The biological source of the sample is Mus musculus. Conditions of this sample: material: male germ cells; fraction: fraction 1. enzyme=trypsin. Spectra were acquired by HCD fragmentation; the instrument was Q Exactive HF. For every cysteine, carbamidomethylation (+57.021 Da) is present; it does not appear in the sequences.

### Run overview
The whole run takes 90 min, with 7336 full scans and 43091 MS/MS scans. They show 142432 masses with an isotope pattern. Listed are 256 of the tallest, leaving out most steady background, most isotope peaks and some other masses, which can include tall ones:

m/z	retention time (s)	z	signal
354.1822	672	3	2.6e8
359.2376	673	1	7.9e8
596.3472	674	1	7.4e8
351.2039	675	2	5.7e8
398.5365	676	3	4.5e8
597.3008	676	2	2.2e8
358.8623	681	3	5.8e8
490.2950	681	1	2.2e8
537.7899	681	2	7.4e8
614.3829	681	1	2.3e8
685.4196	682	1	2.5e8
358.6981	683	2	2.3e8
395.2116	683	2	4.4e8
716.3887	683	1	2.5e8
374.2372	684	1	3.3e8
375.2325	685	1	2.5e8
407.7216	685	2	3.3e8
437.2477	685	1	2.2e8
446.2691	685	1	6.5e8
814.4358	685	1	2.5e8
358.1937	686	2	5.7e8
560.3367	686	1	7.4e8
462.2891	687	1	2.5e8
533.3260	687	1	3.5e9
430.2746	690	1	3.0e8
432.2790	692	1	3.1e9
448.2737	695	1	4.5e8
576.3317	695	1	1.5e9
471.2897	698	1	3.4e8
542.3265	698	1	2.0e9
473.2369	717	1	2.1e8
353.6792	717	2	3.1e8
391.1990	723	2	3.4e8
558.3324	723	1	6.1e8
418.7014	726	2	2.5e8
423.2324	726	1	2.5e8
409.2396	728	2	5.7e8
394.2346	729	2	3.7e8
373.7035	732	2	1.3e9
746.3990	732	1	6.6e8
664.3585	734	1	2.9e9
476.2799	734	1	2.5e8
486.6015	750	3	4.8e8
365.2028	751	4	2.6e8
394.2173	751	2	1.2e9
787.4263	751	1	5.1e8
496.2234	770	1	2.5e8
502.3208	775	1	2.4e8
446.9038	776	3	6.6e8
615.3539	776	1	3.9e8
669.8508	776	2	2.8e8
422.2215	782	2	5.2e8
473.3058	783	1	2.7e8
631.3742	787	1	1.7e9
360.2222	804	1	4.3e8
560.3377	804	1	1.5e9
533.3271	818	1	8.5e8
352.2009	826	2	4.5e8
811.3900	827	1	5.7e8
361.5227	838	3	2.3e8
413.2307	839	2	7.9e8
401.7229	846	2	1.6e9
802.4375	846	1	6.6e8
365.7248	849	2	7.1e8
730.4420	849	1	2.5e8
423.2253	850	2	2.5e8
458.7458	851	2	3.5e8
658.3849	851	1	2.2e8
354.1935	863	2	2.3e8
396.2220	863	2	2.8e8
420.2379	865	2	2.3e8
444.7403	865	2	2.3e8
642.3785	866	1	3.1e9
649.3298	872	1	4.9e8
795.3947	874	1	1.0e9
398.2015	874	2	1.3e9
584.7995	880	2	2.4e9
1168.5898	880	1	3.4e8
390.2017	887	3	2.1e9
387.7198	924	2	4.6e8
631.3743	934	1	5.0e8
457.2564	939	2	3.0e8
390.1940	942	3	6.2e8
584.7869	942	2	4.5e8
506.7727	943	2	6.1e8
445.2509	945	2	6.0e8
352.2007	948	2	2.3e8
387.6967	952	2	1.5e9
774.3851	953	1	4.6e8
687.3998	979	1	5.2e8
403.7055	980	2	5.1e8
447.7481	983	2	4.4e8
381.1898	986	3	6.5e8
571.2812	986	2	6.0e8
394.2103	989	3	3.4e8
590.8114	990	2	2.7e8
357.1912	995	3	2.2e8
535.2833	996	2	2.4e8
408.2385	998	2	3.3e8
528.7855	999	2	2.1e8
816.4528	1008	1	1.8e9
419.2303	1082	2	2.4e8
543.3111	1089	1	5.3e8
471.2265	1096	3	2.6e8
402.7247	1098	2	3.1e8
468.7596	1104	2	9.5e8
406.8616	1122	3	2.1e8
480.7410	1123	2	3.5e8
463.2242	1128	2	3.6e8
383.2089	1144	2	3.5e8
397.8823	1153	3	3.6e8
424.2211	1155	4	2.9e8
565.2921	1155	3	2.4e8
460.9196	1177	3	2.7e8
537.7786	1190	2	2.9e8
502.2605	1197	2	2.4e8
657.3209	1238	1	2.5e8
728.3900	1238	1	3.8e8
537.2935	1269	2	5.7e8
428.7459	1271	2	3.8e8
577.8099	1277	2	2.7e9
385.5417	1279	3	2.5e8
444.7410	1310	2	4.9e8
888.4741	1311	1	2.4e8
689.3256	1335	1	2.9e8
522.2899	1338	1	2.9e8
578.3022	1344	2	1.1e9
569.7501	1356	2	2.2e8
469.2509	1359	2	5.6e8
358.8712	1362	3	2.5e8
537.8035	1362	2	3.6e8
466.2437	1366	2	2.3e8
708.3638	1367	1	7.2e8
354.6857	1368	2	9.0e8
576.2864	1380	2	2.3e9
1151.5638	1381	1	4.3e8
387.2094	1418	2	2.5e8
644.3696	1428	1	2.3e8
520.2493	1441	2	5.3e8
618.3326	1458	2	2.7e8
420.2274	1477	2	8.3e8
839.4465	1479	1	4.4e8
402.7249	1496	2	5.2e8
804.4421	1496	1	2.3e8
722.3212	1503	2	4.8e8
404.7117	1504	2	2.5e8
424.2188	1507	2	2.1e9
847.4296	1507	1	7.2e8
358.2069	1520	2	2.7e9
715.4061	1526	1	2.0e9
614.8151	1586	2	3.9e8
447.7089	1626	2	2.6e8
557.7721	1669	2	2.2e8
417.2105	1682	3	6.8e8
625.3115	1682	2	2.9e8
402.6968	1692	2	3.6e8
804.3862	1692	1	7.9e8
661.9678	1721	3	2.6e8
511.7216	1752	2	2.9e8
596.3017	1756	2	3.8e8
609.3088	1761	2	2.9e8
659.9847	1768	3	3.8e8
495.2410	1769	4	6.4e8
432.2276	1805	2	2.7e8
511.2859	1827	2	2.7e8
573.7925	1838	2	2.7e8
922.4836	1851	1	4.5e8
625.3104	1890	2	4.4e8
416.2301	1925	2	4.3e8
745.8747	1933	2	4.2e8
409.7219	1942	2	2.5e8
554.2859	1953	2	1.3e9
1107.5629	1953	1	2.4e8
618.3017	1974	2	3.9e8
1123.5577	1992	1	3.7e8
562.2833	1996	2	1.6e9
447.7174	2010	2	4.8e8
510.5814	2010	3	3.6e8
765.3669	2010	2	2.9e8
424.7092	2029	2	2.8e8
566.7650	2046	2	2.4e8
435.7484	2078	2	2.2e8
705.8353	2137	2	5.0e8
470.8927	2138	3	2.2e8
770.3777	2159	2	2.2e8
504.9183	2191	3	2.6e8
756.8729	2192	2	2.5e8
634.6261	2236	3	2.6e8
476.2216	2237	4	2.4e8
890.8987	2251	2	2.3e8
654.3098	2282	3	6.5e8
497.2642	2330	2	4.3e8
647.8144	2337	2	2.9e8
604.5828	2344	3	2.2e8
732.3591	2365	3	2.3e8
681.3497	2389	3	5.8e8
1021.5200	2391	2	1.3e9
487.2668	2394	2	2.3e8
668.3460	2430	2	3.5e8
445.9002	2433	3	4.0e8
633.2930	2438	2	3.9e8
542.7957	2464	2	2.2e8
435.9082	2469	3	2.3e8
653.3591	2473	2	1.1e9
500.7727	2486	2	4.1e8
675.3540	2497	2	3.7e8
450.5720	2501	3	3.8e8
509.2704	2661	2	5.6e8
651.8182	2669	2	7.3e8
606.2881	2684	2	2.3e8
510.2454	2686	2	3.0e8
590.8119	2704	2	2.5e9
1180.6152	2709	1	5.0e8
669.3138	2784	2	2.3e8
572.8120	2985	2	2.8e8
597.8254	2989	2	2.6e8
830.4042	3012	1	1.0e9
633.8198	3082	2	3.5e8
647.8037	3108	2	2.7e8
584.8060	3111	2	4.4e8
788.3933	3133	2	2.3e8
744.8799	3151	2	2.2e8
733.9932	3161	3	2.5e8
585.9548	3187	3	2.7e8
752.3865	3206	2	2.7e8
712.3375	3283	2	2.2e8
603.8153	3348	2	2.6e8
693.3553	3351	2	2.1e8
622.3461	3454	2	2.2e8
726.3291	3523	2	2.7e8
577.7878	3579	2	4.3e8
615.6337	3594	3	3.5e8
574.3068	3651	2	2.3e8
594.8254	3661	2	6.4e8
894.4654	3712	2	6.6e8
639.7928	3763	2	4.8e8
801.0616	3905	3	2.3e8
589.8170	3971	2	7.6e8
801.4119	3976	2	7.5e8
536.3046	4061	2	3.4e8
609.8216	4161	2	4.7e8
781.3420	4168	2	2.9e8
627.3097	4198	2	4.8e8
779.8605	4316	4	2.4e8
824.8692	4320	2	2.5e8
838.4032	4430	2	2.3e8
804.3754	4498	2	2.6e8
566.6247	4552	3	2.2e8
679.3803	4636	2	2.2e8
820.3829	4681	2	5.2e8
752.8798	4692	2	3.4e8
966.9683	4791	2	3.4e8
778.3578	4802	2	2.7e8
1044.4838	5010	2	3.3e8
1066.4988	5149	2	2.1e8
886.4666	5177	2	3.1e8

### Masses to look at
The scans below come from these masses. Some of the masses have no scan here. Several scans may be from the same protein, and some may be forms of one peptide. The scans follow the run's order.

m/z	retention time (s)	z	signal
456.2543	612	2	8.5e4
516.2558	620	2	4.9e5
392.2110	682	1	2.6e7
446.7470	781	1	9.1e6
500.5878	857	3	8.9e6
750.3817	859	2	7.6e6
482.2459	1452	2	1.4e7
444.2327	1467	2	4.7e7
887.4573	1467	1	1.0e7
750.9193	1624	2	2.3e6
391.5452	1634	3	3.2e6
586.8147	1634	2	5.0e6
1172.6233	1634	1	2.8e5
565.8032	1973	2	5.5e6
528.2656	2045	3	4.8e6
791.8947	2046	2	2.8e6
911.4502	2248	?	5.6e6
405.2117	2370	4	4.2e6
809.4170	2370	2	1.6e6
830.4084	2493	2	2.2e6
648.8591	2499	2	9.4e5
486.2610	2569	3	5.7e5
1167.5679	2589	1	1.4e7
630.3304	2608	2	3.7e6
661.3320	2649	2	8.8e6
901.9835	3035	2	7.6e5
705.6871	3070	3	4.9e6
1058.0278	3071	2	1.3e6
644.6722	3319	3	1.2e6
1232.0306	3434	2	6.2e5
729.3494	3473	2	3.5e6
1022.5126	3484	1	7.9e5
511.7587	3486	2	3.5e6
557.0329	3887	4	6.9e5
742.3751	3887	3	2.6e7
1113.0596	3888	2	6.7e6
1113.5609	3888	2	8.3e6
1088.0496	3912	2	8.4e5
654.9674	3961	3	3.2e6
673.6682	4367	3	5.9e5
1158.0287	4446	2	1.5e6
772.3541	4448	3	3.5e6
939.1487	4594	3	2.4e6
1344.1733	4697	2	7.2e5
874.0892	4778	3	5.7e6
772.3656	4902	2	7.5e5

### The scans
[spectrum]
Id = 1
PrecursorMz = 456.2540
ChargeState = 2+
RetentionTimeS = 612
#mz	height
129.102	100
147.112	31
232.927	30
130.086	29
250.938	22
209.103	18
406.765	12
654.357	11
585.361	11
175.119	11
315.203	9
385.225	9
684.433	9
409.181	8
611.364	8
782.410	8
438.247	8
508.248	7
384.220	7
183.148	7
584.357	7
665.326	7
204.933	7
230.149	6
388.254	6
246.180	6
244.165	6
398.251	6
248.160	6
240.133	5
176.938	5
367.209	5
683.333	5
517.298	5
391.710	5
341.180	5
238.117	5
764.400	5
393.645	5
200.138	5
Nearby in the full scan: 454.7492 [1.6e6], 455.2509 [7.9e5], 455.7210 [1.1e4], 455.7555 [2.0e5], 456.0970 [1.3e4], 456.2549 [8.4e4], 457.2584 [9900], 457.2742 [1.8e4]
Interpreted peaks: y1 = 147.112; y2 = 246.180; y4 = 388.254; y5 = 517.298; y6 = 654.357; y7 = 782.410; y7^2 = 391.710; b6 = 665.326; b7 = 764.400; y1-H2O = 129.102; y1-NH3 = 130.086; b2-NH3 = 240.133; int HEAA = 409.181
Peptide matches:
#1 KQHEAAVK selected as M+1: 90%

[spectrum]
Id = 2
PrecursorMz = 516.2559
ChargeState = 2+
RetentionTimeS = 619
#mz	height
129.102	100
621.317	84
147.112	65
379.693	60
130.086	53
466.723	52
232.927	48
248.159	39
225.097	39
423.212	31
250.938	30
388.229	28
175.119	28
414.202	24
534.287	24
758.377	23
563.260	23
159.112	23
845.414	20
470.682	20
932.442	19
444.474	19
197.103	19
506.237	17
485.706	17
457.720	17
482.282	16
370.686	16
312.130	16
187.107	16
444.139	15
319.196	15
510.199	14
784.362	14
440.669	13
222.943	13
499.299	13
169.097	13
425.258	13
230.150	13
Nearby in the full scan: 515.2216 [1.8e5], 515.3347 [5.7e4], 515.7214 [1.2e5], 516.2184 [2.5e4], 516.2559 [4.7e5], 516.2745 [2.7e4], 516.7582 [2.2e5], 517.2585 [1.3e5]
Interpreted peaks: y1 = 147.112; y2 = 248.159; y3 = 319.196; y5 = 534.287; y6 = 621.317; y7 = 758.377; y7^2 = 379.693; y8 = 845.414; y8^2 = 423.212; y9 = 932.442; y9^2 = 466.723; b2 = 187.107; b8 = 784.362; y1-H2O = 129.102; y1-NH3 = 130.086; y2-H2O = 230.150; y7-H2O^2 = 370.686; y8-H2O^2 = 414.202; y9-H2O^2 = 457.720; b2-H2O = 169.097; a2 = 159.112; int SH-CO = 197.103; int SH = 225.097; int SSH = 312.130
Peptide matches:
#1 VSSHSSQATK: 99%

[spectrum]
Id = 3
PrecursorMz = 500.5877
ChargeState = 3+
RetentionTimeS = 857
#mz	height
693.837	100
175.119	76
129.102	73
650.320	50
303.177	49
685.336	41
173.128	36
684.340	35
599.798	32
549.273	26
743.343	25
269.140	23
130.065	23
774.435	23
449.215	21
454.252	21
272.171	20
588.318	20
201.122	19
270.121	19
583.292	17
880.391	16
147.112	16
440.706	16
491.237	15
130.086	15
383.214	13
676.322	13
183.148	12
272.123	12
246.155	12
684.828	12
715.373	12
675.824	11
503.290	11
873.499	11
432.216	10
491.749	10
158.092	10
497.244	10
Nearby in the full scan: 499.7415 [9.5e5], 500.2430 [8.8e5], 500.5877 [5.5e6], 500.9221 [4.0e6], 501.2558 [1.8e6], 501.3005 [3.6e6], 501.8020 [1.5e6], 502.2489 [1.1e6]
Interpreted peaks: y1 = 175.119; y2 = 303.177; y3 = 432.216; y4 = 588.318; y7^2 = 449.215; y9^2 = 549.273; y10^2 = 599.798; y11^2 = 650.320; y12^2 = 693.837; b2 = 201.122; y1-NH3 = 158.092; y5-H2O = 685.336; y6-NH3 = 743.343; y7-NH3 = 880.391; y7-NH3^2 = 440.706; y8-NH3^2 = 497.244; y12-H2O^2 = 684.828; a2 = 173.128
Peptide matches:
#1 ISTTSIHGDREQR: 99%

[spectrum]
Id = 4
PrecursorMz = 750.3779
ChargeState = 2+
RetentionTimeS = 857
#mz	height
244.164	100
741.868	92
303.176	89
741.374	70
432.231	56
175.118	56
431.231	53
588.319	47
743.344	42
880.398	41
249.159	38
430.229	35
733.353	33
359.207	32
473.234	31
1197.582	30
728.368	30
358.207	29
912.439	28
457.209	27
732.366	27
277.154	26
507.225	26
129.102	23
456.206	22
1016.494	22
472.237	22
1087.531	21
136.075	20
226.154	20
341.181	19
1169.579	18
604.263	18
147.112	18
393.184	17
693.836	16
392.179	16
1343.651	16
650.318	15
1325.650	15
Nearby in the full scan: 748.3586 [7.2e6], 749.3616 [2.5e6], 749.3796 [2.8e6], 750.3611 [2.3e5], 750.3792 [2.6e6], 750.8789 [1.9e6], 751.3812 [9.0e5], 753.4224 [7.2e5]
Same neutral mass as scan 3, at another charge and at about the same time. Shared peaks include that scan's y1, y2, y4, y11^2 and y12^2.
Interpreted peaks: y1 = 175.118; y2 = 303.176; y4 = 588.319; y11^2 = 650.318; y12^2 = 693.836; b9 = 912.439; b11 = 1197.582; b12 = 1325.650; y6-NH3 = 743.344; y7-NH3 = 880.398; b5-H2O = 472.237; a11 = 1169.579; prec-H2O^2 = 741.374; prec-NH3^2 = 741.868
Peptide matches:
#1 ISTTSIHGDREQR: 90%

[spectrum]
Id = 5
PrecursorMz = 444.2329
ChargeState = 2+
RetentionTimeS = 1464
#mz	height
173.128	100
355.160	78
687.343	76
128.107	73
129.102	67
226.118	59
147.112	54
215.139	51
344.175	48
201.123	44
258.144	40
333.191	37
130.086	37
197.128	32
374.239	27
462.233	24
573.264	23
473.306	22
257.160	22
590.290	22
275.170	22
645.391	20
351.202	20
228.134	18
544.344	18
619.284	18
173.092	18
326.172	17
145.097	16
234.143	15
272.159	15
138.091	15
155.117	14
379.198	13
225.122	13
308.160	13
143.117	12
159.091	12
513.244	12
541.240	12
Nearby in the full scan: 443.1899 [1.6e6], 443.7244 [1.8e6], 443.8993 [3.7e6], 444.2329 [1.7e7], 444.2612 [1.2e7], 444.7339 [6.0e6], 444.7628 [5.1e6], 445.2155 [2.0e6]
Interpreted peaks: y1 = 147.112; y2 = 333.191; y3 = 462.233; y4 = 590.290; y5 = 687.343; y5^2 = 344.175; b2 = 201.123; y1-H2O = 129.102; y1-NH3 = 130.086; y4-NH3 = 573.264; a2 = 173.128; int PQE = 355.160; int PQEW = 541.240; imm(W) = 159.091
Peptide matches:
#1 VTPQEWK: 99%

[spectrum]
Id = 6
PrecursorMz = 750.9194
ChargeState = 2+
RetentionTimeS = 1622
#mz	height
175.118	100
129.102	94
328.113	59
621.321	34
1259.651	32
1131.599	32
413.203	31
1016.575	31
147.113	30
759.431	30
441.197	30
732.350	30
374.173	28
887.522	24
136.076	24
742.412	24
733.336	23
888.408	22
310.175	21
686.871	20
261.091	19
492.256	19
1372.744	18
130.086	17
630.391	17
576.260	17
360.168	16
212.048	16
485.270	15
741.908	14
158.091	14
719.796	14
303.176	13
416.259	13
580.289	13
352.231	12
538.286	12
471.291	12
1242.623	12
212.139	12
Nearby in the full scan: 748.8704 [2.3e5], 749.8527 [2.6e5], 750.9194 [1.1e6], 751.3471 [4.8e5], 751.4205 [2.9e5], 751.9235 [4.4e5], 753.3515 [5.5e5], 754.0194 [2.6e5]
Interpreted peaks: y1 = 175.118; y2 = 303.176; y3 = 416.259; y5 = 630.391; y6 = 759.431; y7 = 887.522; y8 = 1016.575; y9 = 1131.599; y10 = 1259.651; y11 = 1372.744; y11^2 = 686.871; b4 = 485.270; b6 = 742.412; y1-NH3 = 158.091; y10-NH3 = 1242.623; y10-H2O^2 = 621.321; b3-H2O = 352.231; prec-H2O^2 = 741.908
Peptide matches:
#1 KLQDEKETLLQR: 99%

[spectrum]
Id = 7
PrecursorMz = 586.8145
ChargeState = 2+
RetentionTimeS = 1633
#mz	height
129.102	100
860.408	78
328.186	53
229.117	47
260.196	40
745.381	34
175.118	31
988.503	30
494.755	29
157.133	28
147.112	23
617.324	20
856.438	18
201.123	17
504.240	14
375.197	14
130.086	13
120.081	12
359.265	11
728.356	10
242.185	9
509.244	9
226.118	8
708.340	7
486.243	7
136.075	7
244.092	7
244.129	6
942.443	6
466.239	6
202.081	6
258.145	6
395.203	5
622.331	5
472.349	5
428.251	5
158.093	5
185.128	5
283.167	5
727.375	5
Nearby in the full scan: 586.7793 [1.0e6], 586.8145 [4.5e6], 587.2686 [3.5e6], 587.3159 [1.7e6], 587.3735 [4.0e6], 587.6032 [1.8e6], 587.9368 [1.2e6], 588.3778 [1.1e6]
Interpreted peaks: y1 = 175.118; y3 = 375.197; y4 = 504.240; y5 = 617.324; y6 = 745.381; y7 = 860.408; y8 = 988.503; y8^2 = 494.755; b2 = 185.128; b4 = 428.251; y1-NH3 = 158.093; y6-H2O = 727.375; y6-NH3 = 728.356; y8-NH3^2 = 486.243; a2 = 157.133; int LK = 242.185; int DQ = 244.092; int KD = 244.129
Peptide matches:
#1 ALKDQLEAER: 99%

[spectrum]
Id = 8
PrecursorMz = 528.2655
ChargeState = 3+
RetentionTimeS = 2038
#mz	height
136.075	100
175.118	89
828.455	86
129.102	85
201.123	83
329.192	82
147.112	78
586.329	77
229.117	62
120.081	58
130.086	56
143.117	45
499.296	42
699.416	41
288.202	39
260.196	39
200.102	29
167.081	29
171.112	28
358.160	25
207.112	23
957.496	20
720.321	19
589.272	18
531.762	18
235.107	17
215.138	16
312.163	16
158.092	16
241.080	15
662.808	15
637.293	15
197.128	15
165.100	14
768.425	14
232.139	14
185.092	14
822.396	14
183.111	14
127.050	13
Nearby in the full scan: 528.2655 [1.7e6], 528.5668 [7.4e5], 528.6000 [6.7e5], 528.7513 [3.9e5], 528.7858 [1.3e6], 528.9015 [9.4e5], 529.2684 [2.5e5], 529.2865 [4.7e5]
Interpreted peaks: y1 = 147.112; y2 = 260.196; y6 = 768.425; b2 = 171.112; y1-H2O = 129.102; y1-NH3 = 130.086; b10-NH3^2 = 589.272; a2 = 143.117
Peptide matches:
#1 VAQMQEQHELEIK: 90%

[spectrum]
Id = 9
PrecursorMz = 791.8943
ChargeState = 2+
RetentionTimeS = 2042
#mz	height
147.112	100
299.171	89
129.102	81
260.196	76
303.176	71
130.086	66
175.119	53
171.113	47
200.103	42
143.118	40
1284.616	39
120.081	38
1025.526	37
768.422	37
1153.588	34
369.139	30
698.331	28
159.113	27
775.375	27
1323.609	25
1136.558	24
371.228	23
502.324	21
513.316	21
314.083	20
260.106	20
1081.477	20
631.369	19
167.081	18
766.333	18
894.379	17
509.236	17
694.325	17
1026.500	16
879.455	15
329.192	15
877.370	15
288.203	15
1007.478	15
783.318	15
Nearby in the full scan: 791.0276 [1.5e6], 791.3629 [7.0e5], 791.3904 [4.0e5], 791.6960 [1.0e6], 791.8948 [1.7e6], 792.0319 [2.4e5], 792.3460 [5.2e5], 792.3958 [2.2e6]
Same neutral mass as scan 8, at another charge and at about the same time. Recurring here: scan 8's b2, y1, y2 and y6.
Interpreted peaks: y1 = 147.112; y2 = 260.196; y4 = 502.324; y5 = 631.369; y6 = 768.422; y8 = 1025.526; y9 = 1153.588; y10 = 1284.616; b2 = 171.113; b3 = 299.171; b9 = 1081.477; b11 = 1323.609; y1-H2O = 129.102; y1-NH3 = 130.086; y3-H2O = 371.228; y7-NH3 = 879.455; y9-NH3 = 1136.558; y11-NH3^2 = 698.331; a2 = 143.118; int AQ = 200.103; int QM = 260.106; int HELE = 509.236
Peptide matches:
#1 VAQMQEQHELEIK: 99%

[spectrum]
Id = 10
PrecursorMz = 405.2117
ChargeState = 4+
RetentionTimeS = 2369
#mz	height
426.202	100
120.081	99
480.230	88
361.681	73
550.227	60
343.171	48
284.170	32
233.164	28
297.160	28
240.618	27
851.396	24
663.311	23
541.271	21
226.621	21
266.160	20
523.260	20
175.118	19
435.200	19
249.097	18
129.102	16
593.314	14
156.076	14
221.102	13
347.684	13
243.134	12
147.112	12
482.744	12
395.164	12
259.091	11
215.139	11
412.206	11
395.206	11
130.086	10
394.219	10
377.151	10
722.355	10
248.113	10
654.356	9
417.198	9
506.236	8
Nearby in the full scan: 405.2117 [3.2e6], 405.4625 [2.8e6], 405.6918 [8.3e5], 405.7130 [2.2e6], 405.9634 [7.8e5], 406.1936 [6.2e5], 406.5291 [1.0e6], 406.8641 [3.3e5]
Interpreted peaks: y1 = 147.112; y2 = 284.170; y4 = 541.271; y5 = 654.356; b3 = 343.171; b4 = 480.230; b4^2 = 240.618; b5 = 593.314; b5^2 = 297.160; b6 = 722.355; b6^2 = 361.681; b7 = 851.396; b7^2 = 426.202; b8^2 = 482.744; y1-H2O = 129.102; y1-NH3 = 130.086; y2-H2O = 266.160; y3-H2O = 394.219; y3-NH3 = 395.206; y4-H2O = 523.260; b7-H2O^2 = 417.198; int LE-CO = 215.139; int LE = 243.134; int EE = 259.091; int EQH = 395.164
Peptide matches:
#1 RADHLEELLEQHK: 99%

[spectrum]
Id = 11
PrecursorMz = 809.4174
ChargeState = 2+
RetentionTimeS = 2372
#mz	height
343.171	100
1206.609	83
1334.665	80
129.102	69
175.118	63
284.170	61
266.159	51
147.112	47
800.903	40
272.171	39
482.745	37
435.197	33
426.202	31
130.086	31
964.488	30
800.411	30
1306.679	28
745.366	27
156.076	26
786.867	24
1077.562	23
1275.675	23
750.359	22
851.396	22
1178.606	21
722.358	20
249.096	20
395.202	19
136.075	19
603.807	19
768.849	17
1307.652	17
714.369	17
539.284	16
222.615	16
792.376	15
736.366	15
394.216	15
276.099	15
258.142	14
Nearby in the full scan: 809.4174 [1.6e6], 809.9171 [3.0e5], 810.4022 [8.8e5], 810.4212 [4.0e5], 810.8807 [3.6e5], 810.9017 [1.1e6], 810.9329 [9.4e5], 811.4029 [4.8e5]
Same neutral mass as scan 10, in a different charge state and at about the same time. The peaks in common include scan 10's b3, b6, b7, b7^2, b8^2, y1 and y2.
Interpreted peaks: y1 = 147.112; y2 = 284.170; y10 = 1275.675; b3 = 343.171; b6 = 722.358; b7 = 851.396; b7^2 = 426.202; b8 = 964.488; b8^2 = 482.745; b9 = 1077.562; b9^2 = 539.284; b10 = 1206.609; b10^2 = 603.807; b11 = 1334.665; b12^2 = 736.366; y1-H2O = 129.102; y1-NH3 = 130.086; y2-H2O = 266.159; y3-H2O = 394.216; y3-NH3 = 395.202; a10 = 1178.606; a11 = 1306.679; prec-H2O^2 = 800.411; prec-NH3^2 = 800.903
Peptide matches:
#1 RADHLEELLEQHK: 99%

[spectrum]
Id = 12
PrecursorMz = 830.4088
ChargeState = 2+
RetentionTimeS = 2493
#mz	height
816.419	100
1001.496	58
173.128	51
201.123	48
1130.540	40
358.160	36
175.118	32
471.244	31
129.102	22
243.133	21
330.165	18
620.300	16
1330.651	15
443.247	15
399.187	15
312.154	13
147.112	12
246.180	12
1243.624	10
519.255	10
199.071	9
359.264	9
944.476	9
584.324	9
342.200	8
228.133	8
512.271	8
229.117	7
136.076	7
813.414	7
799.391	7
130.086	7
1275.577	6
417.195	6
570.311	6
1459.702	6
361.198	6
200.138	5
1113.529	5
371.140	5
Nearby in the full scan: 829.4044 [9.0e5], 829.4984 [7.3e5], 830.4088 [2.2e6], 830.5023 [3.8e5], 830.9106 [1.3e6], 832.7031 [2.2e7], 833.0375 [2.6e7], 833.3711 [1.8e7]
Interpreted peaks: y1 = 175.118; y4 = 519.255; y5 = 620.300; y7 = 816.419; y8 = 944.476; y9 = 1001.496; y10 = 1130.540; y11 = 1243.624; y12 = 1330.651; y13 = 1459.702; b2 = 201.123; b3 = 330.165; b4 = 417.195; y7-NH3 = 799.391; b3-H2O = 312.154; b4-H2O = 399.187; b5-H2O = 512.271; a2 = 173.128; int LE = 243.133; int LESL = 443.247
Peptide matches:
#1 SLESLEGQPVTTQDR: 99%

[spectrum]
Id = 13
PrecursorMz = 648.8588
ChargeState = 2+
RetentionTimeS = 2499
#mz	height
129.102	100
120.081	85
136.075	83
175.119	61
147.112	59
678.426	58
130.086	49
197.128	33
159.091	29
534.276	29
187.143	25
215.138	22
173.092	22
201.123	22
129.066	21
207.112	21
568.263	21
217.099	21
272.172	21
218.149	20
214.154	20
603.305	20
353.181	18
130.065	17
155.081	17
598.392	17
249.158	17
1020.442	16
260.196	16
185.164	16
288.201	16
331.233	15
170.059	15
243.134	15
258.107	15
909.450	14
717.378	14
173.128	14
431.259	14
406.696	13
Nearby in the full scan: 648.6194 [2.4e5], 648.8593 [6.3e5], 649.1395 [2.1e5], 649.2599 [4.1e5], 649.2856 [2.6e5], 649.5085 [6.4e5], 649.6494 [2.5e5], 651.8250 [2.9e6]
Interpreted peaks: y1 = 147.112; y2 = 218.149; y3 = 331.233; y6 = 598.392; y1-H2O = 129.102; y1-NH3 = 130.086; y2-NH3 = 201.123; b3-NH3 = 353.181; a2 = 214.154
Peptide matches:
#1 QLQEAEGPLLAK: 90%

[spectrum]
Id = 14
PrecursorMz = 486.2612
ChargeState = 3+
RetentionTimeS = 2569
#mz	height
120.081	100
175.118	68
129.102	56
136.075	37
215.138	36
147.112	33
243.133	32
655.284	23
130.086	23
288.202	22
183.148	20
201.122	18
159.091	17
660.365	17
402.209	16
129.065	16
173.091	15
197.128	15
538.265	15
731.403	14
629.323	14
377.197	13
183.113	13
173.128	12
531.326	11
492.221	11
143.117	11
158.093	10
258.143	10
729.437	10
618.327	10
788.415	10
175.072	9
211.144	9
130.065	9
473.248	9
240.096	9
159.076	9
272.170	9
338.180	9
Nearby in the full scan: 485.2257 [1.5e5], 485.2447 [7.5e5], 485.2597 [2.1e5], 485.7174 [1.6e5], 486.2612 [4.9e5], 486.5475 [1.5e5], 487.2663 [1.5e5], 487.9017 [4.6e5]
Interpreted peaks: y1 = 175.118; y4 = 531.326; y5 = 660.365; y6 = 788.415; y1-NH3 = 158.093; b2-NH3 = 240.096; b5-H2O = 538.265
Peptide matches:
#1 QQIADLQEDLKR: 90%

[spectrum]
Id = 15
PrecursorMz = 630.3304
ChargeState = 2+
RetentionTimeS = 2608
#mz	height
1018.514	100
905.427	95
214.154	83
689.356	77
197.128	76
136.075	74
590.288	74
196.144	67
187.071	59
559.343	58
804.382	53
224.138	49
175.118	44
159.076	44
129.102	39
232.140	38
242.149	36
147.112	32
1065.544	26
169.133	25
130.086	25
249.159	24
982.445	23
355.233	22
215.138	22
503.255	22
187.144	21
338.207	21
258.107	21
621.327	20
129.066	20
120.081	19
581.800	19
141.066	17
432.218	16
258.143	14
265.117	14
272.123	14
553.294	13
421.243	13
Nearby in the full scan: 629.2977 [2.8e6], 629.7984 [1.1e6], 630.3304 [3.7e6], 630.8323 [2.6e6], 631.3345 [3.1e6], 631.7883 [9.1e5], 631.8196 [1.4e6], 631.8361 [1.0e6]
Interpreted peaks: y1 = 175.118; y2 = 232.140; y4 = 432.218; y5 = 503.255; y6 = 590.288; y7 = 689.356; y8 = 804.382; y9 = 905.427; y10 = 1018.514; b2 = 242.149; b3 = 355.233; b2-H2O = 224.138; b3-NH3 = 338.207; b5-H2O = 553.294; a2 = 214.154; prec-H2O^2 = 621.327; int SA-H2O = 141.066; int SA = 159.076; int EG = 187.071; int LT-CO = 187.144; int LT-H2O = 197.128; int LT = 215.138; int AEG = 258.107; int VSA = 258.143; int AAE = 272.123
Peptide matches:
#1 QLLTDVSAAEGR: 99%

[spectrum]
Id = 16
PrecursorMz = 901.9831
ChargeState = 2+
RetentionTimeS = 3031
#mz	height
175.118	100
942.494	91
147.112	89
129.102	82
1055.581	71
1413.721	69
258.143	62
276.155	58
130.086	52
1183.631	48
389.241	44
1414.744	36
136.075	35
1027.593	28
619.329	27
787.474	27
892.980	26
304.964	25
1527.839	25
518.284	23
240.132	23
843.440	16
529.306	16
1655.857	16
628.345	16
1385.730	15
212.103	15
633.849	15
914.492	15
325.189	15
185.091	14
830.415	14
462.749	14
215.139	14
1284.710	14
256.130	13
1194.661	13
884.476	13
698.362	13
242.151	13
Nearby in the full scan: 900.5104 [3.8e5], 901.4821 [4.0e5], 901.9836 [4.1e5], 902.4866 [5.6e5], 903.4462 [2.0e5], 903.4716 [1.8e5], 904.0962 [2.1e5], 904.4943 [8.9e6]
Interpreted peaks: y1 = 147.112; y2 = 276.155; y3 = 389.241; y4 = 518.284; y5 = 619.329; b5 = 628.345; b7 = 843.440; b8 = 942.494; b9 = 1055.581; b10 = 1183.631; b11 = 1284.710; b12 = 1413.721; b14 = 1655.857; y1-H2O = 129.102; y1-NH3 = 130.086; y2-H2O = 258.143; b8-H2O^2 = 462.749; b11-H2O^2 = 633.849; b12-H2O^2 = 698.362; a9 = 1027.593; a12 = 1385.730; prec-NH3^2 = 892.980; int QL = 242.151
Peptide matches:
#1 RTQLEQSVLQTELEK selected as M+1: 99%

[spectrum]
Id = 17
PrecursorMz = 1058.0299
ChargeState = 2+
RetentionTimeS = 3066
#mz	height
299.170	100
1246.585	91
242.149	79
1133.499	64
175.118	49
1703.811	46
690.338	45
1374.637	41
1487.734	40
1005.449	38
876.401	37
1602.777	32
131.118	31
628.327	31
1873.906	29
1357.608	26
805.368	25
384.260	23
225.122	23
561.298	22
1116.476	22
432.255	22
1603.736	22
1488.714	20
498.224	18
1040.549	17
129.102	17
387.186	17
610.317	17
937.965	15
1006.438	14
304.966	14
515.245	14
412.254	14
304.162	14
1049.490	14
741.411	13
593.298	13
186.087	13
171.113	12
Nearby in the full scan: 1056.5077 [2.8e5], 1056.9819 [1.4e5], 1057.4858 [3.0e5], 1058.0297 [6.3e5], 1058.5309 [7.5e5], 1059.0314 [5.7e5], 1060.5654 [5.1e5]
Interpreted peaks: y1 = 175.118; y2 = 304.162; y3 = 432.255; y4 = 561.298; y5 = 690.338; y6 = 805.368; y7 = 876.401; y8 = 1005.449; y9 = 1133.499; y10 = 1246.585; y11 = 1374.637; y12 = 1487.734; y14 = 1703.811; y16 = 1873.906; b2 = 242.149; b3 = 299.170; b4 = 412.254; b6 = 628.327; b7 = 741.411; y9-NH3 = 1116.476; y11-NH3 = 1357.608; b2-NH3 = 225.122; b6-H2O = 610.317; a4 = 384.260; int GL = 171.113; int QG = 186.087; int EEK = 387.186
Peptide matches:
#1 IQGLTDLQLQEADEEKER: 99%

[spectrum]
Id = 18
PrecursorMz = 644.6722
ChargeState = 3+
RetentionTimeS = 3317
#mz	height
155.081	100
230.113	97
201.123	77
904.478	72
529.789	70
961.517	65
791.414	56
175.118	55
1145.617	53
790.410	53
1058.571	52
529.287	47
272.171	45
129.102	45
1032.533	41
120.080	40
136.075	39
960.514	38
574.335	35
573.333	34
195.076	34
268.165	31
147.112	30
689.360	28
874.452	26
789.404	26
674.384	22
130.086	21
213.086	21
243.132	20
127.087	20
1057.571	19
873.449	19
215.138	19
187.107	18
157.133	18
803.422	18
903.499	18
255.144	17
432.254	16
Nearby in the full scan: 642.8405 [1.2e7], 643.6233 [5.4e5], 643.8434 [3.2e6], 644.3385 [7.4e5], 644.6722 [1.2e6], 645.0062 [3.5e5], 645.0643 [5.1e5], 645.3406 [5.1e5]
Interpreted peaks: y1 = 175.118; y3 = 432.254; y5 = 674.384; y6 = 803.422; y7 = 904.478; y8 = 1032.533; y9 = 1145.617; b2 = 230.113; b2-NH3 = 213.086
Peptide matches:
#1 TQLEQSVLQTELEKER selected as M+1: 99%

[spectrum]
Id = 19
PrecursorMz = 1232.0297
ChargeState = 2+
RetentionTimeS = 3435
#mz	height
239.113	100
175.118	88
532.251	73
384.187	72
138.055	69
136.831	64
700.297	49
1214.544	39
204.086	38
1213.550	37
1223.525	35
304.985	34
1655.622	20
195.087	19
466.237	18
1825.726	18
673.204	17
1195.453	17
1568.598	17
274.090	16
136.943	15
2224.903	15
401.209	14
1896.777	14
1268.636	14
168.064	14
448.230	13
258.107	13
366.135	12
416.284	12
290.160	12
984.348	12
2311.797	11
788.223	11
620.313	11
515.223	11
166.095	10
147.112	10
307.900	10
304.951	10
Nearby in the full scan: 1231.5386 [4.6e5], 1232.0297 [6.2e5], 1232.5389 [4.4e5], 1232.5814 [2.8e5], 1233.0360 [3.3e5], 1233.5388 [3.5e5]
Interpreted peaks: y5 = 673.204; y6 = 788.223; y8 = 984.348; y10 = 1195.453; y14 = 1568.598; y15 = 1655.622; y17 = 1825.726; y18 = 1896.777; y21 = 2224.903; b2 = 239.113; b4 = 466.237; b13 = 1268.636; b4-H2O = 448.230; b6-H2O = 620.313; prec-NH3^2 = 1223.525; int SQAP = 384.187
Peptide matches:
#1 HTLNTAGISSSQAPNPVDDESWD + a sodium ion in place of a proton (+21.982 Da) (site open): 40%

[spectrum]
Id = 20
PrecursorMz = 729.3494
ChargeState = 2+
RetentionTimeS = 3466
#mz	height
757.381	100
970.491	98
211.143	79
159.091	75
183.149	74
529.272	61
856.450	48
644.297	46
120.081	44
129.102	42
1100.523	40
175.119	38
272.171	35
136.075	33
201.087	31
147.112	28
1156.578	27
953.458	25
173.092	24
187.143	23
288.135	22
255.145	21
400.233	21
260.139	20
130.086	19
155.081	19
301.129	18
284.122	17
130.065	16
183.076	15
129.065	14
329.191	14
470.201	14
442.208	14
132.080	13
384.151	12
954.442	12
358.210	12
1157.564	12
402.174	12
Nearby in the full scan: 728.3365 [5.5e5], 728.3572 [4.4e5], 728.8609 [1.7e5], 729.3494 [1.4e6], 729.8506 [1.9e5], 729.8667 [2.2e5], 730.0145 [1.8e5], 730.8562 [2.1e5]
Interpreted peaks: y1 = 175.119; y2 = 272.171; y3 = 400.233; y4 = 529.272; y5 = 644.297; y6 = 757.381; y7 = 856.450; y8 = 970.491; y9 = 1156.578; b2 = 201.087; y2-NH3 = 255.145; y8-NH3 = 953.458; b2-H2O = 183.076; b3-H2O = 284.122; b4-H2O = 470.201; a2 = 173.092; int TW-CO = 260.139; int TW = 288.135; int WN = 301.129; int TWN = 402.174; imm(W) = 159.091
Peptide matches:
#1 EATWNVLDEQPR: 99%

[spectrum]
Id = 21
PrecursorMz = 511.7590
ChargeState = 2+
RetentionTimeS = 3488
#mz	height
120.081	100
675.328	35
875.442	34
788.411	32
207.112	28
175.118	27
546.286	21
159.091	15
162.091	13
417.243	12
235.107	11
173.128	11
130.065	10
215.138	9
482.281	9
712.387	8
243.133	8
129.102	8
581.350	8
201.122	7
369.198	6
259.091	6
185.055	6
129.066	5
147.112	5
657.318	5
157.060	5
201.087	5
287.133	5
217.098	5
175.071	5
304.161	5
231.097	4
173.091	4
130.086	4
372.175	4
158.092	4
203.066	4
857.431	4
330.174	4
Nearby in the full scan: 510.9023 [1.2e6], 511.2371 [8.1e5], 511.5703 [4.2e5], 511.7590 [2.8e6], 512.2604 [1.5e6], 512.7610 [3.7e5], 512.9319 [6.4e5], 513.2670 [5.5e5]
Interpreted peaks: y1 = 175.118; y2 = 304.161; y3 = 417.243; y4 = 546.286; y5 = 675.328; y6 = 788.411; y7 = 875.442; b2 = 235.107; y1-NH3 = 158.092; y2-NH3 = 287.133; y5-H2O = 657.318; y7-H2O = 857.431; b2-H2O = 217.098; a2 = 207.112; int SL-CO = 173.128; int SL = 201.122; int LE-CO = 215.138; int EE-CO = 231.097; int LE = 243.133; int EE = 259.091; int LEE = 372.175; imm(F) = 120.081
Peptide matches:
#1 FSLEEIER: 99%

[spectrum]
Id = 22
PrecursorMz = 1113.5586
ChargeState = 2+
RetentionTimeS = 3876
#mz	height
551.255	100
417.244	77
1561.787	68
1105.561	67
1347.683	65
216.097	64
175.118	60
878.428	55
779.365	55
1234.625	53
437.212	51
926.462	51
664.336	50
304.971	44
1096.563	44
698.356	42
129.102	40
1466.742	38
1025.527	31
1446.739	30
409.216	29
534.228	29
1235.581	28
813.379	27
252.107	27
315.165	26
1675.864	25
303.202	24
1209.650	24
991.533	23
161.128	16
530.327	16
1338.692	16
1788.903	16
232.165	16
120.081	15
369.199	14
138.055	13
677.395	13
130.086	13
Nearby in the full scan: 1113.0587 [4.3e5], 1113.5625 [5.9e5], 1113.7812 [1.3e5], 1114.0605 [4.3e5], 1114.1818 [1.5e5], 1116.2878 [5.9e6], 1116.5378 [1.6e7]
Interpreted peaks: y1 = 175.118; y3 = 369.199; y6 = 698.356; y7 = 813.379; y8 = 926.462; y9 = 1025.527; y10 = 1096.563; y11 = 1209.650; y12 = 1338.692; y13 = 1466.742; b2 = 216.097; b3 = 315.165; int ELGH = 437.212
Peptide matches:
#1 SQVTSQQQELAVLDSELGHR selected as M+1: 99%

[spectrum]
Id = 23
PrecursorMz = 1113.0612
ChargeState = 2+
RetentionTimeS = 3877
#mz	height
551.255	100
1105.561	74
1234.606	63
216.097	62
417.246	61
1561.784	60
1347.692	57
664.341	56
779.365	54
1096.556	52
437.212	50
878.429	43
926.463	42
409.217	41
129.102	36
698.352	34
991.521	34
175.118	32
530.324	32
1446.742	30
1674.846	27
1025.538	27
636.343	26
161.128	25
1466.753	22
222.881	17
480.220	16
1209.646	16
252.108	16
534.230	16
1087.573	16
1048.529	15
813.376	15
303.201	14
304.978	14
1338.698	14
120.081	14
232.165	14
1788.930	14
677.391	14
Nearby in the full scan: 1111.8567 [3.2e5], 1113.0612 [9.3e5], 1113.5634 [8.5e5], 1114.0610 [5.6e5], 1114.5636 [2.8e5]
Interpreted peaks: y1 = 175.118; y6 = 698.352; y7 = 813.376; y8 = 926.463; y9 = 1025.538; y10 = 1096.556; y11 = 1209.646; y12 = 1338.698; y13 = 1466.753; b2 = 216.097; int ELGH = 437.212
Peptide matches:
#1 SQVTSQQQELAVLDSELGHR: 99%

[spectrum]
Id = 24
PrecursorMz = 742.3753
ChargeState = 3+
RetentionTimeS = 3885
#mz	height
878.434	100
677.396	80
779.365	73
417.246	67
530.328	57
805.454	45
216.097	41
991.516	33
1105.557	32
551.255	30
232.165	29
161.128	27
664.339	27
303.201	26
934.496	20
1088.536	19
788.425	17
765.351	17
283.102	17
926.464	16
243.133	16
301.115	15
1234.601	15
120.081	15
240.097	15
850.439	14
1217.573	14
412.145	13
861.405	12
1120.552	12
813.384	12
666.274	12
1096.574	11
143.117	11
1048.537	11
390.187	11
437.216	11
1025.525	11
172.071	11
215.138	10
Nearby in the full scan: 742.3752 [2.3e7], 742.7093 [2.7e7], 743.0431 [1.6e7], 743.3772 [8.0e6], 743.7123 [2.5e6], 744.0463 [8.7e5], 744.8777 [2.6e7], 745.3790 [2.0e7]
Same neutral mass as scan 23, at another charge and at about the same time. Recurring here: scan 23's b2, y7, y8, y9 and y10.
Interpreted peaks: y7 = 813.384; y8 = 926.464; y9 = 1025.525; y10 = 1096.574; b2 = 216.097
Peptide matches:
#1 SQVTSQQQELAVLDSELGHR: 90%

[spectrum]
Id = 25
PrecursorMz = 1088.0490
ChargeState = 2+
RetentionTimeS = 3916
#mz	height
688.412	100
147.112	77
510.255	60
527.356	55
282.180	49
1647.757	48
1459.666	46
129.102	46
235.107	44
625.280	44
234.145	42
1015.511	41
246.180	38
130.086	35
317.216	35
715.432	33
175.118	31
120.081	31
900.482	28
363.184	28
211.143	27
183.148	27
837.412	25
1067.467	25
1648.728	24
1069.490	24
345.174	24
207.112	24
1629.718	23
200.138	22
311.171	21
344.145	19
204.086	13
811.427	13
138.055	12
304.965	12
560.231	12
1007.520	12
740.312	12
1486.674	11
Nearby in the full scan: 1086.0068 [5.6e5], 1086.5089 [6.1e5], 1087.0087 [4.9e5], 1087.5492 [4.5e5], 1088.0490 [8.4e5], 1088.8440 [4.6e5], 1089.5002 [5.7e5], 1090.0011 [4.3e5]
Interpreted peaks: y1 = 147.112; y2 = 246.180; y3 = 317.216; y5 = 527.356; y7 = 715.432; y14 = 1486.674; b6 = 688.412; b8 = 900.482; b9 = 1015.511; b13 = 1459.666; b15 = 1647.757; y1-H2O = 129.102; y1-NH3 = 130.086; b15-H2O = 1629.718; int LP-CO = 183.148; int LP = 211.143; int ALP = 282.180; imm(F) = 120.081
Peptide matches:
#1 RVTFALPDDEAEDTSPLAVK selected as M+1: 90%

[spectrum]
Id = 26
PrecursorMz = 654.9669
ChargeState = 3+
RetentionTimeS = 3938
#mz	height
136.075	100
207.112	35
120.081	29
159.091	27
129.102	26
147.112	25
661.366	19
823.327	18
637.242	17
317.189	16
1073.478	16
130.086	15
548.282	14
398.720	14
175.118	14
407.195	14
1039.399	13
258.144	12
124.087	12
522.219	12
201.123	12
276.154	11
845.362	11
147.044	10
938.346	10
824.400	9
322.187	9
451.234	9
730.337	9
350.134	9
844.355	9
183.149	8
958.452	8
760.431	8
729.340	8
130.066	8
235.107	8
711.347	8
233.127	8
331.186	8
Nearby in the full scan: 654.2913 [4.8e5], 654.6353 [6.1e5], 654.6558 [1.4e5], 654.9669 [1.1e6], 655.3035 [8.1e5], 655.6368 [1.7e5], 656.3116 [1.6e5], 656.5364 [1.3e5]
Interpreted peaks: no assignments
Peptide matches: none found

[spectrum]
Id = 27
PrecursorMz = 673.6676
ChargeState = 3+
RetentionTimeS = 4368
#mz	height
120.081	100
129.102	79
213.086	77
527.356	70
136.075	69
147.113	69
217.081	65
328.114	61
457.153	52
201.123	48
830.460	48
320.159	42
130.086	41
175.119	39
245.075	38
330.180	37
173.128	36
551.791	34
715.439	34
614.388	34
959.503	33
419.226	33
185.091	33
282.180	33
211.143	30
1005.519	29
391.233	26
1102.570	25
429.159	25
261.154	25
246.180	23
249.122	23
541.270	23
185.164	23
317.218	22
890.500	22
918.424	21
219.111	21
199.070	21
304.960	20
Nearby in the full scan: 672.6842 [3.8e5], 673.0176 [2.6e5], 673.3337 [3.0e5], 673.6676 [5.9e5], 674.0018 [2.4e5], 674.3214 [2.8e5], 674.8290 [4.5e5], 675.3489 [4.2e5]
Interpreted peaks: y1 = 147.113; y2 = 246.180; y3 = 317.218; y5 = 527.356; y6 = 614.388; y7 = 715.439; y8 = 830.460; y9 = 959.503; b2 = 201.123; b4 = 419.226; y1-H2O = 129.102; y1-NH3 = 130.086; b3-H2O = 330.180; a2 = 173.128; a4 = 391.233; int ALP = 282.180; int TFA = 320.159; int PDD = 328.114; int PDDE = 457.153; imm(F) = 120.081
Peptide matches:
#1 VTFALPDDEAEDTSPLAVK selected as M+1: 99%

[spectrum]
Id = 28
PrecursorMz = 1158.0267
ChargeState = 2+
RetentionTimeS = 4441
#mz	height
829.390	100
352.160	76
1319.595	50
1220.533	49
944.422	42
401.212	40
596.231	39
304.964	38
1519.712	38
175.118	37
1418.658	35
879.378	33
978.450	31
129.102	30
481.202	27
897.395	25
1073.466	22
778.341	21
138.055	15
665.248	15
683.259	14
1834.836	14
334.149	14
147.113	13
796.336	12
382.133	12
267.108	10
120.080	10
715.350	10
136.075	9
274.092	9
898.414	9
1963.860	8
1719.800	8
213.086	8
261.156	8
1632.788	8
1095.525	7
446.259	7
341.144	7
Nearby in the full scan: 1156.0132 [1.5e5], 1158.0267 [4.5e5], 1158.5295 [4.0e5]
Interpreted peaks: y1 = 175.118; y3 = 401.212; y5 = 715.350; y6 = 829.390; y7 = 944.422; y8 = 1073.466; y9 = 1220.533; y10 = 1319.595; y11 = 1418.658; y12 = 1519.712; y13 = 1632.788; y14 = 1719.800; y15 = 1834.836; b3 = 352.160; b4 = 481.202; b5 = 596.231; b6 = 683.259; b7 = 796.336; b8 = 897.395; b10 = 1095.525; b3-H2O = 334.149; b6-H2O = 665.248; b7-H2O = 778.341; b8-H2O = 879.378; b9-H2O = 978.450; int HE = 267.108; int HED = 382.133; imm(F) = 120.080
Peptide matches:
#1 DVHEDSLTVVFEN[+0.9840]NWQPER: 98%

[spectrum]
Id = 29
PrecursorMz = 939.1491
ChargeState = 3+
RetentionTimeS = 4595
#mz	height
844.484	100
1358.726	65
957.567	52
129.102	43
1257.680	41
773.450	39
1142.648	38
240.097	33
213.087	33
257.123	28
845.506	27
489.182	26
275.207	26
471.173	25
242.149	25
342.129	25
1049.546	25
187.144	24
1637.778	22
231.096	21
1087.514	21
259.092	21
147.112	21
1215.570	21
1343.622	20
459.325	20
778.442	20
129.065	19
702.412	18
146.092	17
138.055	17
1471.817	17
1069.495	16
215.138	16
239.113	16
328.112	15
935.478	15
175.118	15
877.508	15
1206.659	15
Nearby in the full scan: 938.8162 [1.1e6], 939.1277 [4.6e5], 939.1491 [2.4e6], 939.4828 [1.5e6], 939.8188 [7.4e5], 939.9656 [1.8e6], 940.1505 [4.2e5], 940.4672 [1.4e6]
Interpreted peaks: y1 = 147.112; y2 = 275.207; y4 = 459.325; y6 = 702.412; y7 = 773.450; y8 = 844.484; y9 = 957.567; y11 = 1142.648; y12 = 1257.680; y13 = 1358.726; y14 = 1471.817; b2 = 231.096; b4 = 489.182; b9 = 1087.514; b10 = 1215.570; b11 = 1343.622; y1-H2O = 129.102; b2-H2O = 213.087; b3-H2O = 342.129; b4-H2O = 471.173; b9-H2O = 1069.495; int LT-CO = 187.144; int LT = 215.138; int QL = 242.149; int QQ = 257.123; int EE = 259.092
Peptide matches:
#1 ETEEIKDLEQQLTDGQIAANEALKK selected as M+1: 99%

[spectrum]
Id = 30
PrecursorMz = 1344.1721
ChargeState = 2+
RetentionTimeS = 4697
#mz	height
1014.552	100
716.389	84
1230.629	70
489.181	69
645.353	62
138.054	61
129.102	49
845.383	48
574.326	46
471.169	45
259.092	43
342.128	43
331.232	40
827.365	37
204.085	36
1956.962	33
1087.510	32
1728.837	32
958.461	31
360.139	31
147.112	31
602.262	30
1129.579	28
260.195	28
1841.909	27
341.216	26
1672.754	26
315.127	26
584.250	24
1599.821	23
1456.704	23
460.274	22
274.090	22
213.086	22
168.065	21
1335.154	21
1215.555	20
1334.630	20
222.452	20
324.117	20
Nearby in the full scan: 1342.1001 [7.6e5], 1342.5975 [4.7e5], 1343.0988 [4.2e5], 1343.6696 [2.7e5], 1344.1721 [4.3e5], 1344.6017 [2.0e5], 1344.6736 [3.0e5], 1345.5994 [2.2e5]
Interpreted peaks: y1 = 147.112; y2 = 260.195; y3 = 331.232; y4 = 460.274; y6 = 645.353; y7 = 716.389; y10 = 1014.552; y11 = 1129.579; y12 = 1230.629; y15 = 1599.821; y18 = 1956.962; b3 = 360.139; b4 = 489.181; b5 = 602.262; b7 = 845.383; b8 = 958.461; b9 = 1087.510; b10 = 1215.555; b12 = 1456.704; y1-H2O = 129.102; b2-H2O = 213.086; b3-H2O = 342.128; b4-H2O = 471.169; b5-H2O = 584.250; b7-H2O = 827.365; prec-NH3^2 = 1335.154; int EE = 259.092; int ANE = 315.127
Peptide matches:
#1 ETEEIKDLEQQLTDGQIAANEALK selected as M+1: 99%

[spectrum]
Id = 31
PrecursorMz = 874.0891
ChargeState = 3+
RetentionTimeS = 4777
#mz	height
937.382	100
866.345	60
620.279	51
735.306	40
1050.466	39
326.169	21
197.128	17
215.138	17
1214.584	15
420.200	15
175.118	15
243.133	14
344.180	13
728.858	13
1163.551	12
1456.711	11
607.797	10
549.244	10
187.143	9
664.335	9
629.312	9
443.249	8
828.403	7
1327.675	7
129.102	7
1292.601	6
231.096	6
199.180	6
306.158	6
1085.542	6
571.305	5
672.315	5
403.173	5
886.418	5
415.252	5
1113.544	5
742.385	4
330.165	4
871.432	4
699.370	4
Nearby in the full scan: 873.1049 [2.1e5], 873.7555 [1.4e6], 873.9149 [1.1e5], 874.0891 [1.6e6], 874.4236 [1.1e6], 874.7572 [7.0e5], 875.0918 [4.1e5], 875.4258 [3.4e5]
Interpreted peaks: y1 = 175.118; y2 = 306.158; y3 = 420.200; y4 = 549.244; y5 = 620.279; y6 = 735.306; y7 = 866.345; y8 = 937.382; y9 = 1050.466; y10 = 1163.551; y11 = 1292.601; b2 = 215.138; b3 = 344.180; b4 = 443.249; b5 = 571.305; b6 = 699.370; b7 = 828.403; b9 = 1085.542; b10 = 1214.584; b10^2 = 607.797; b11 = 1327.675; b11^2 = 664.335; b12 = 1456.711; b12^2 = 728.858; y3-NH3 = 403.173; b2-H2O = 197.128; b3-H2O = 326.169; a2 = 187.143; a4 = 415.252; int TE = 231.096; int EL = 243.133; int TEV = 330.165
Peptide matches:
#1 LTEVQQEKEELELIAMDAENMR selected as M+1: 99%

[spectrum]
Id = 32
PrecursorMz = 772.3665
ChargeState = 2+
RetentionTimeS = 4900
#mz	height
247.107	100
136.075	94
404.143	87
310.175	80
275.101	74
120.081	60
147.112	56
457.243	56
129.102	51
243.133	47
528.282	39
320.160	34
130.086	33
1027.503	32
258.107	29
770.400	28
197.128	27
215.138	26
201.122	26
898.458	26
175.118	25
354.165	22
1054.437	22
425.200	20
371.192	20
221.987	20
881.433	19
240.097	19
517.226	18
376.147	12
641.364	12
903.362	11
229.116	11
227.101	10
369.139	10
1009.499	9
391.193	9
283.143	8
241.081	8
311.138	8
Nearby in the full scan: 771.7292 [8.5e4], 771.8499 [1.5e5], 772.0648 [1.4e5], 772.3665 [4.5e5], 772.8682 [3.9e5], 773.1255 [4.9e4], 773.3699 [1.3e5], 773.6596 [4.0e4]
Interpreted peaks: y1 = 147.112; y2 = 310.175; y3 = 457.243; y4 = 528.282; y5 = 641.364; y6 = 770.400; y7 = 898.458; y8 = 1027.503; b2 = 275.101; b3 = 404.143; b4 = 517.226; b7 = 903.362; y1-H2O = 129.102; y1-NH3 = 130.086; y7-NH3 = 881.433; y8-H2O = 1009.499; a2 = 247.107; a3 = 376.147; int EL-CO = 215.138; int EQ-H2O = 240.097; int EL = 243.133; int EQ = 258.107; int FY-CO = 283.143; int FY = 311.138; int LEQ = 371.192; imm(F) = 120.081; imm(Y) = 136.075
Peptide matches:
#1 [-17.0265]-QYELEQELAFYK: 99%

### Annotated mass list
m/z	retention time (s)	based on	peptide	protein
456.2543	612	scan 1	KQHEAAVK selected as M+1	Cep131
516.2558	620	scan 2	VSSHSSQATK	Cntrl
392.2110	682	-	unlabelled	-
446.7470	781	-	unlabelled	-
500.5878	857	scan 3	ISTTSIHGDREQR	Ddx4
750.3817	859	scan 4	ISTTSIHGDREQR	Ddx4
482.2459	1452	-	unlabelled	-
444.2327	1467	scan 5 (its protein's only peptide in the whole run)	VTPQEWK	Cox7b2 (rests on one peptide)
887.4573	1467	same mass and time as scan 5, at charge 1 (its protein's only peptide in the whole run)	VTPQEWK	Cox7b2 (rests on one peptide)
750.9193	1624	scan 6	KLQDEKETLLQR	Cntrl
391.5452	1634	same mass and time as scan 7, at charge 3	ALKDQLEAER	Cep131
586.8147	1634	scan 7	ALKDQLEAER	Cep131
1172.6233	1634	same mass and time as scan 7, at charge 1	ALKDQLEAER	Cep131
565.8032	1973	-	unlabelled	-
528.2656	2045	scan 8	VAQMQEQHELEIK	Cep131
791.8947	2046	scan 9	VAQMQEQHELEIK	Cep131
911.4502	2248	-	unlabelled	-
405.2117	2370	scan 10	RADHLEELLEQHK	Cep131
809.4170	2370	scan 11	RADHLEELLEQHK	Cep131
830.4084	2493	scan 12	SLESLEGQPVTTQDR	Cntrl
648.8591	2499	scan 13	QLQEAEGPLLAK	Cpap
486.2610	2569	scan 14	QQIADLQEDLKR	Cpap
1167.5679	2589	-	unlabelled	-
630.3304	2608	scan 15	QLLTDVSAAEGR	Cntrl
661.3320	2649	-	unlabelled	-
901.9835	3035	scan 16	RTQLEQSVLQTELEK selected as M+1	Cntrl
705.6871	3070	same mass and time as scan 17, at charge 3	IQGLTDLQLQEADEEKER	Cntrl
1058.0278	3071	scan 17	IQGLTDLQLQEADEEKER	Cntrl
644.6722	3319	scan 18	TQLEQSVLQTELEKER selected as M+1	Cntrl
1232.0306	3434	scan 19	HTLNTAGISSSQAPNPVDDESWD, carrying a sodium ion in place of a proton (+21.982 Da) at an undetermined site (only a guess)	Ddx4, if the peptide is right
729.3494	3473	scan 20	EATWNVLDEQPR	Cep131
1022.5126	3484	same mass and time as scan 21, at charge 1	FSLEEIER	Cntrl
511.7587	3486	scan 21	FSLEEIER	Cntrl
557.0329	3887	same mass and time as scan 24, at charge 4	SQVTSQQQELAVLDSELGHR	Cntrl
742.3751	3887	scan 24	SQVTSQQQELAVLDSELGHR	Cntrl
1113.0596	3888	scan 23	SQVTSQQQELAVLDSELGHR	Cntrl
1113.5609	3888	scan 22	SQVTSQQQELAVLDSELGHR selected as M+1	Cntrl
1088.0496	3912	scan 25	RVTFALPDDEAEDTSPLAVK selected as M+1	Mphosph10
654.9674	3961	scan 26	unlabelled	-
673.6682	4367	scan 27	VTFALPDDEAEDTSPLAVK selected as M+1	Mphosph10
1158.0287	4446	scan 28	DVHEDSLTVVFEN[+0.9840]NWQPER	Fxr1
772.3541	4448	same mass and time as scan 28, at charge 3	DVHEDSLTVVFEN[+0.9840]NWQPER	Fxr1
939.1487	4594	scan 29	ETEEIKDLEQQLTDGQIAANEALKK selected as M+1	Cntrl
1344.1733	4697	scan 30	ETEEIKDLEQQLTDGQIAANEALK selected as M+1	Cntrl
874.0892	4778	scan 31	LTEVQQEKEELELIAMDAENMR selected as M+1	Cntrl
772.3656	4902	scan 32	[-17.0265]-QYELEQELAFYK	Cntrl

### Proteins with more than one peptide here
- Scans 1, 7, 8, 9, 10, 11 and 20: 5 peptides of Centrosomal protein of 131 kDa (Cep131, Q62036). These scans cover residues 123-134, 643-655, 834-843 and 1033-1053 of its 1060 residues.
- Scans 2, 6, 12, 15, 16, 17, 18, 21, 22, 23, 24, 29, 30, 31 and 32: 13 peptides of Centriolin (Cntrl, A2AL36). These scans cover residues 246-260, 267-274, 349-360, 589-613, 642-675, 733-749, 930-947, 1156-1165, 1590-1609 and 1994-2005 of its 2334 residues.
- Scans 13 and 14: 2 peptides of Centrosomal P4.1-associated protein (Cpap, Q569L8). These scans cover residues 345-356 and 1000-1011 of its 1344 residues.
- Scans 25 and 27: 2 peptides of U3 small nucleolar ribonucleoprotein protein MPP10 (Mphosph10, Q810V0). These scans cover residues 332-351 of its 681 residues.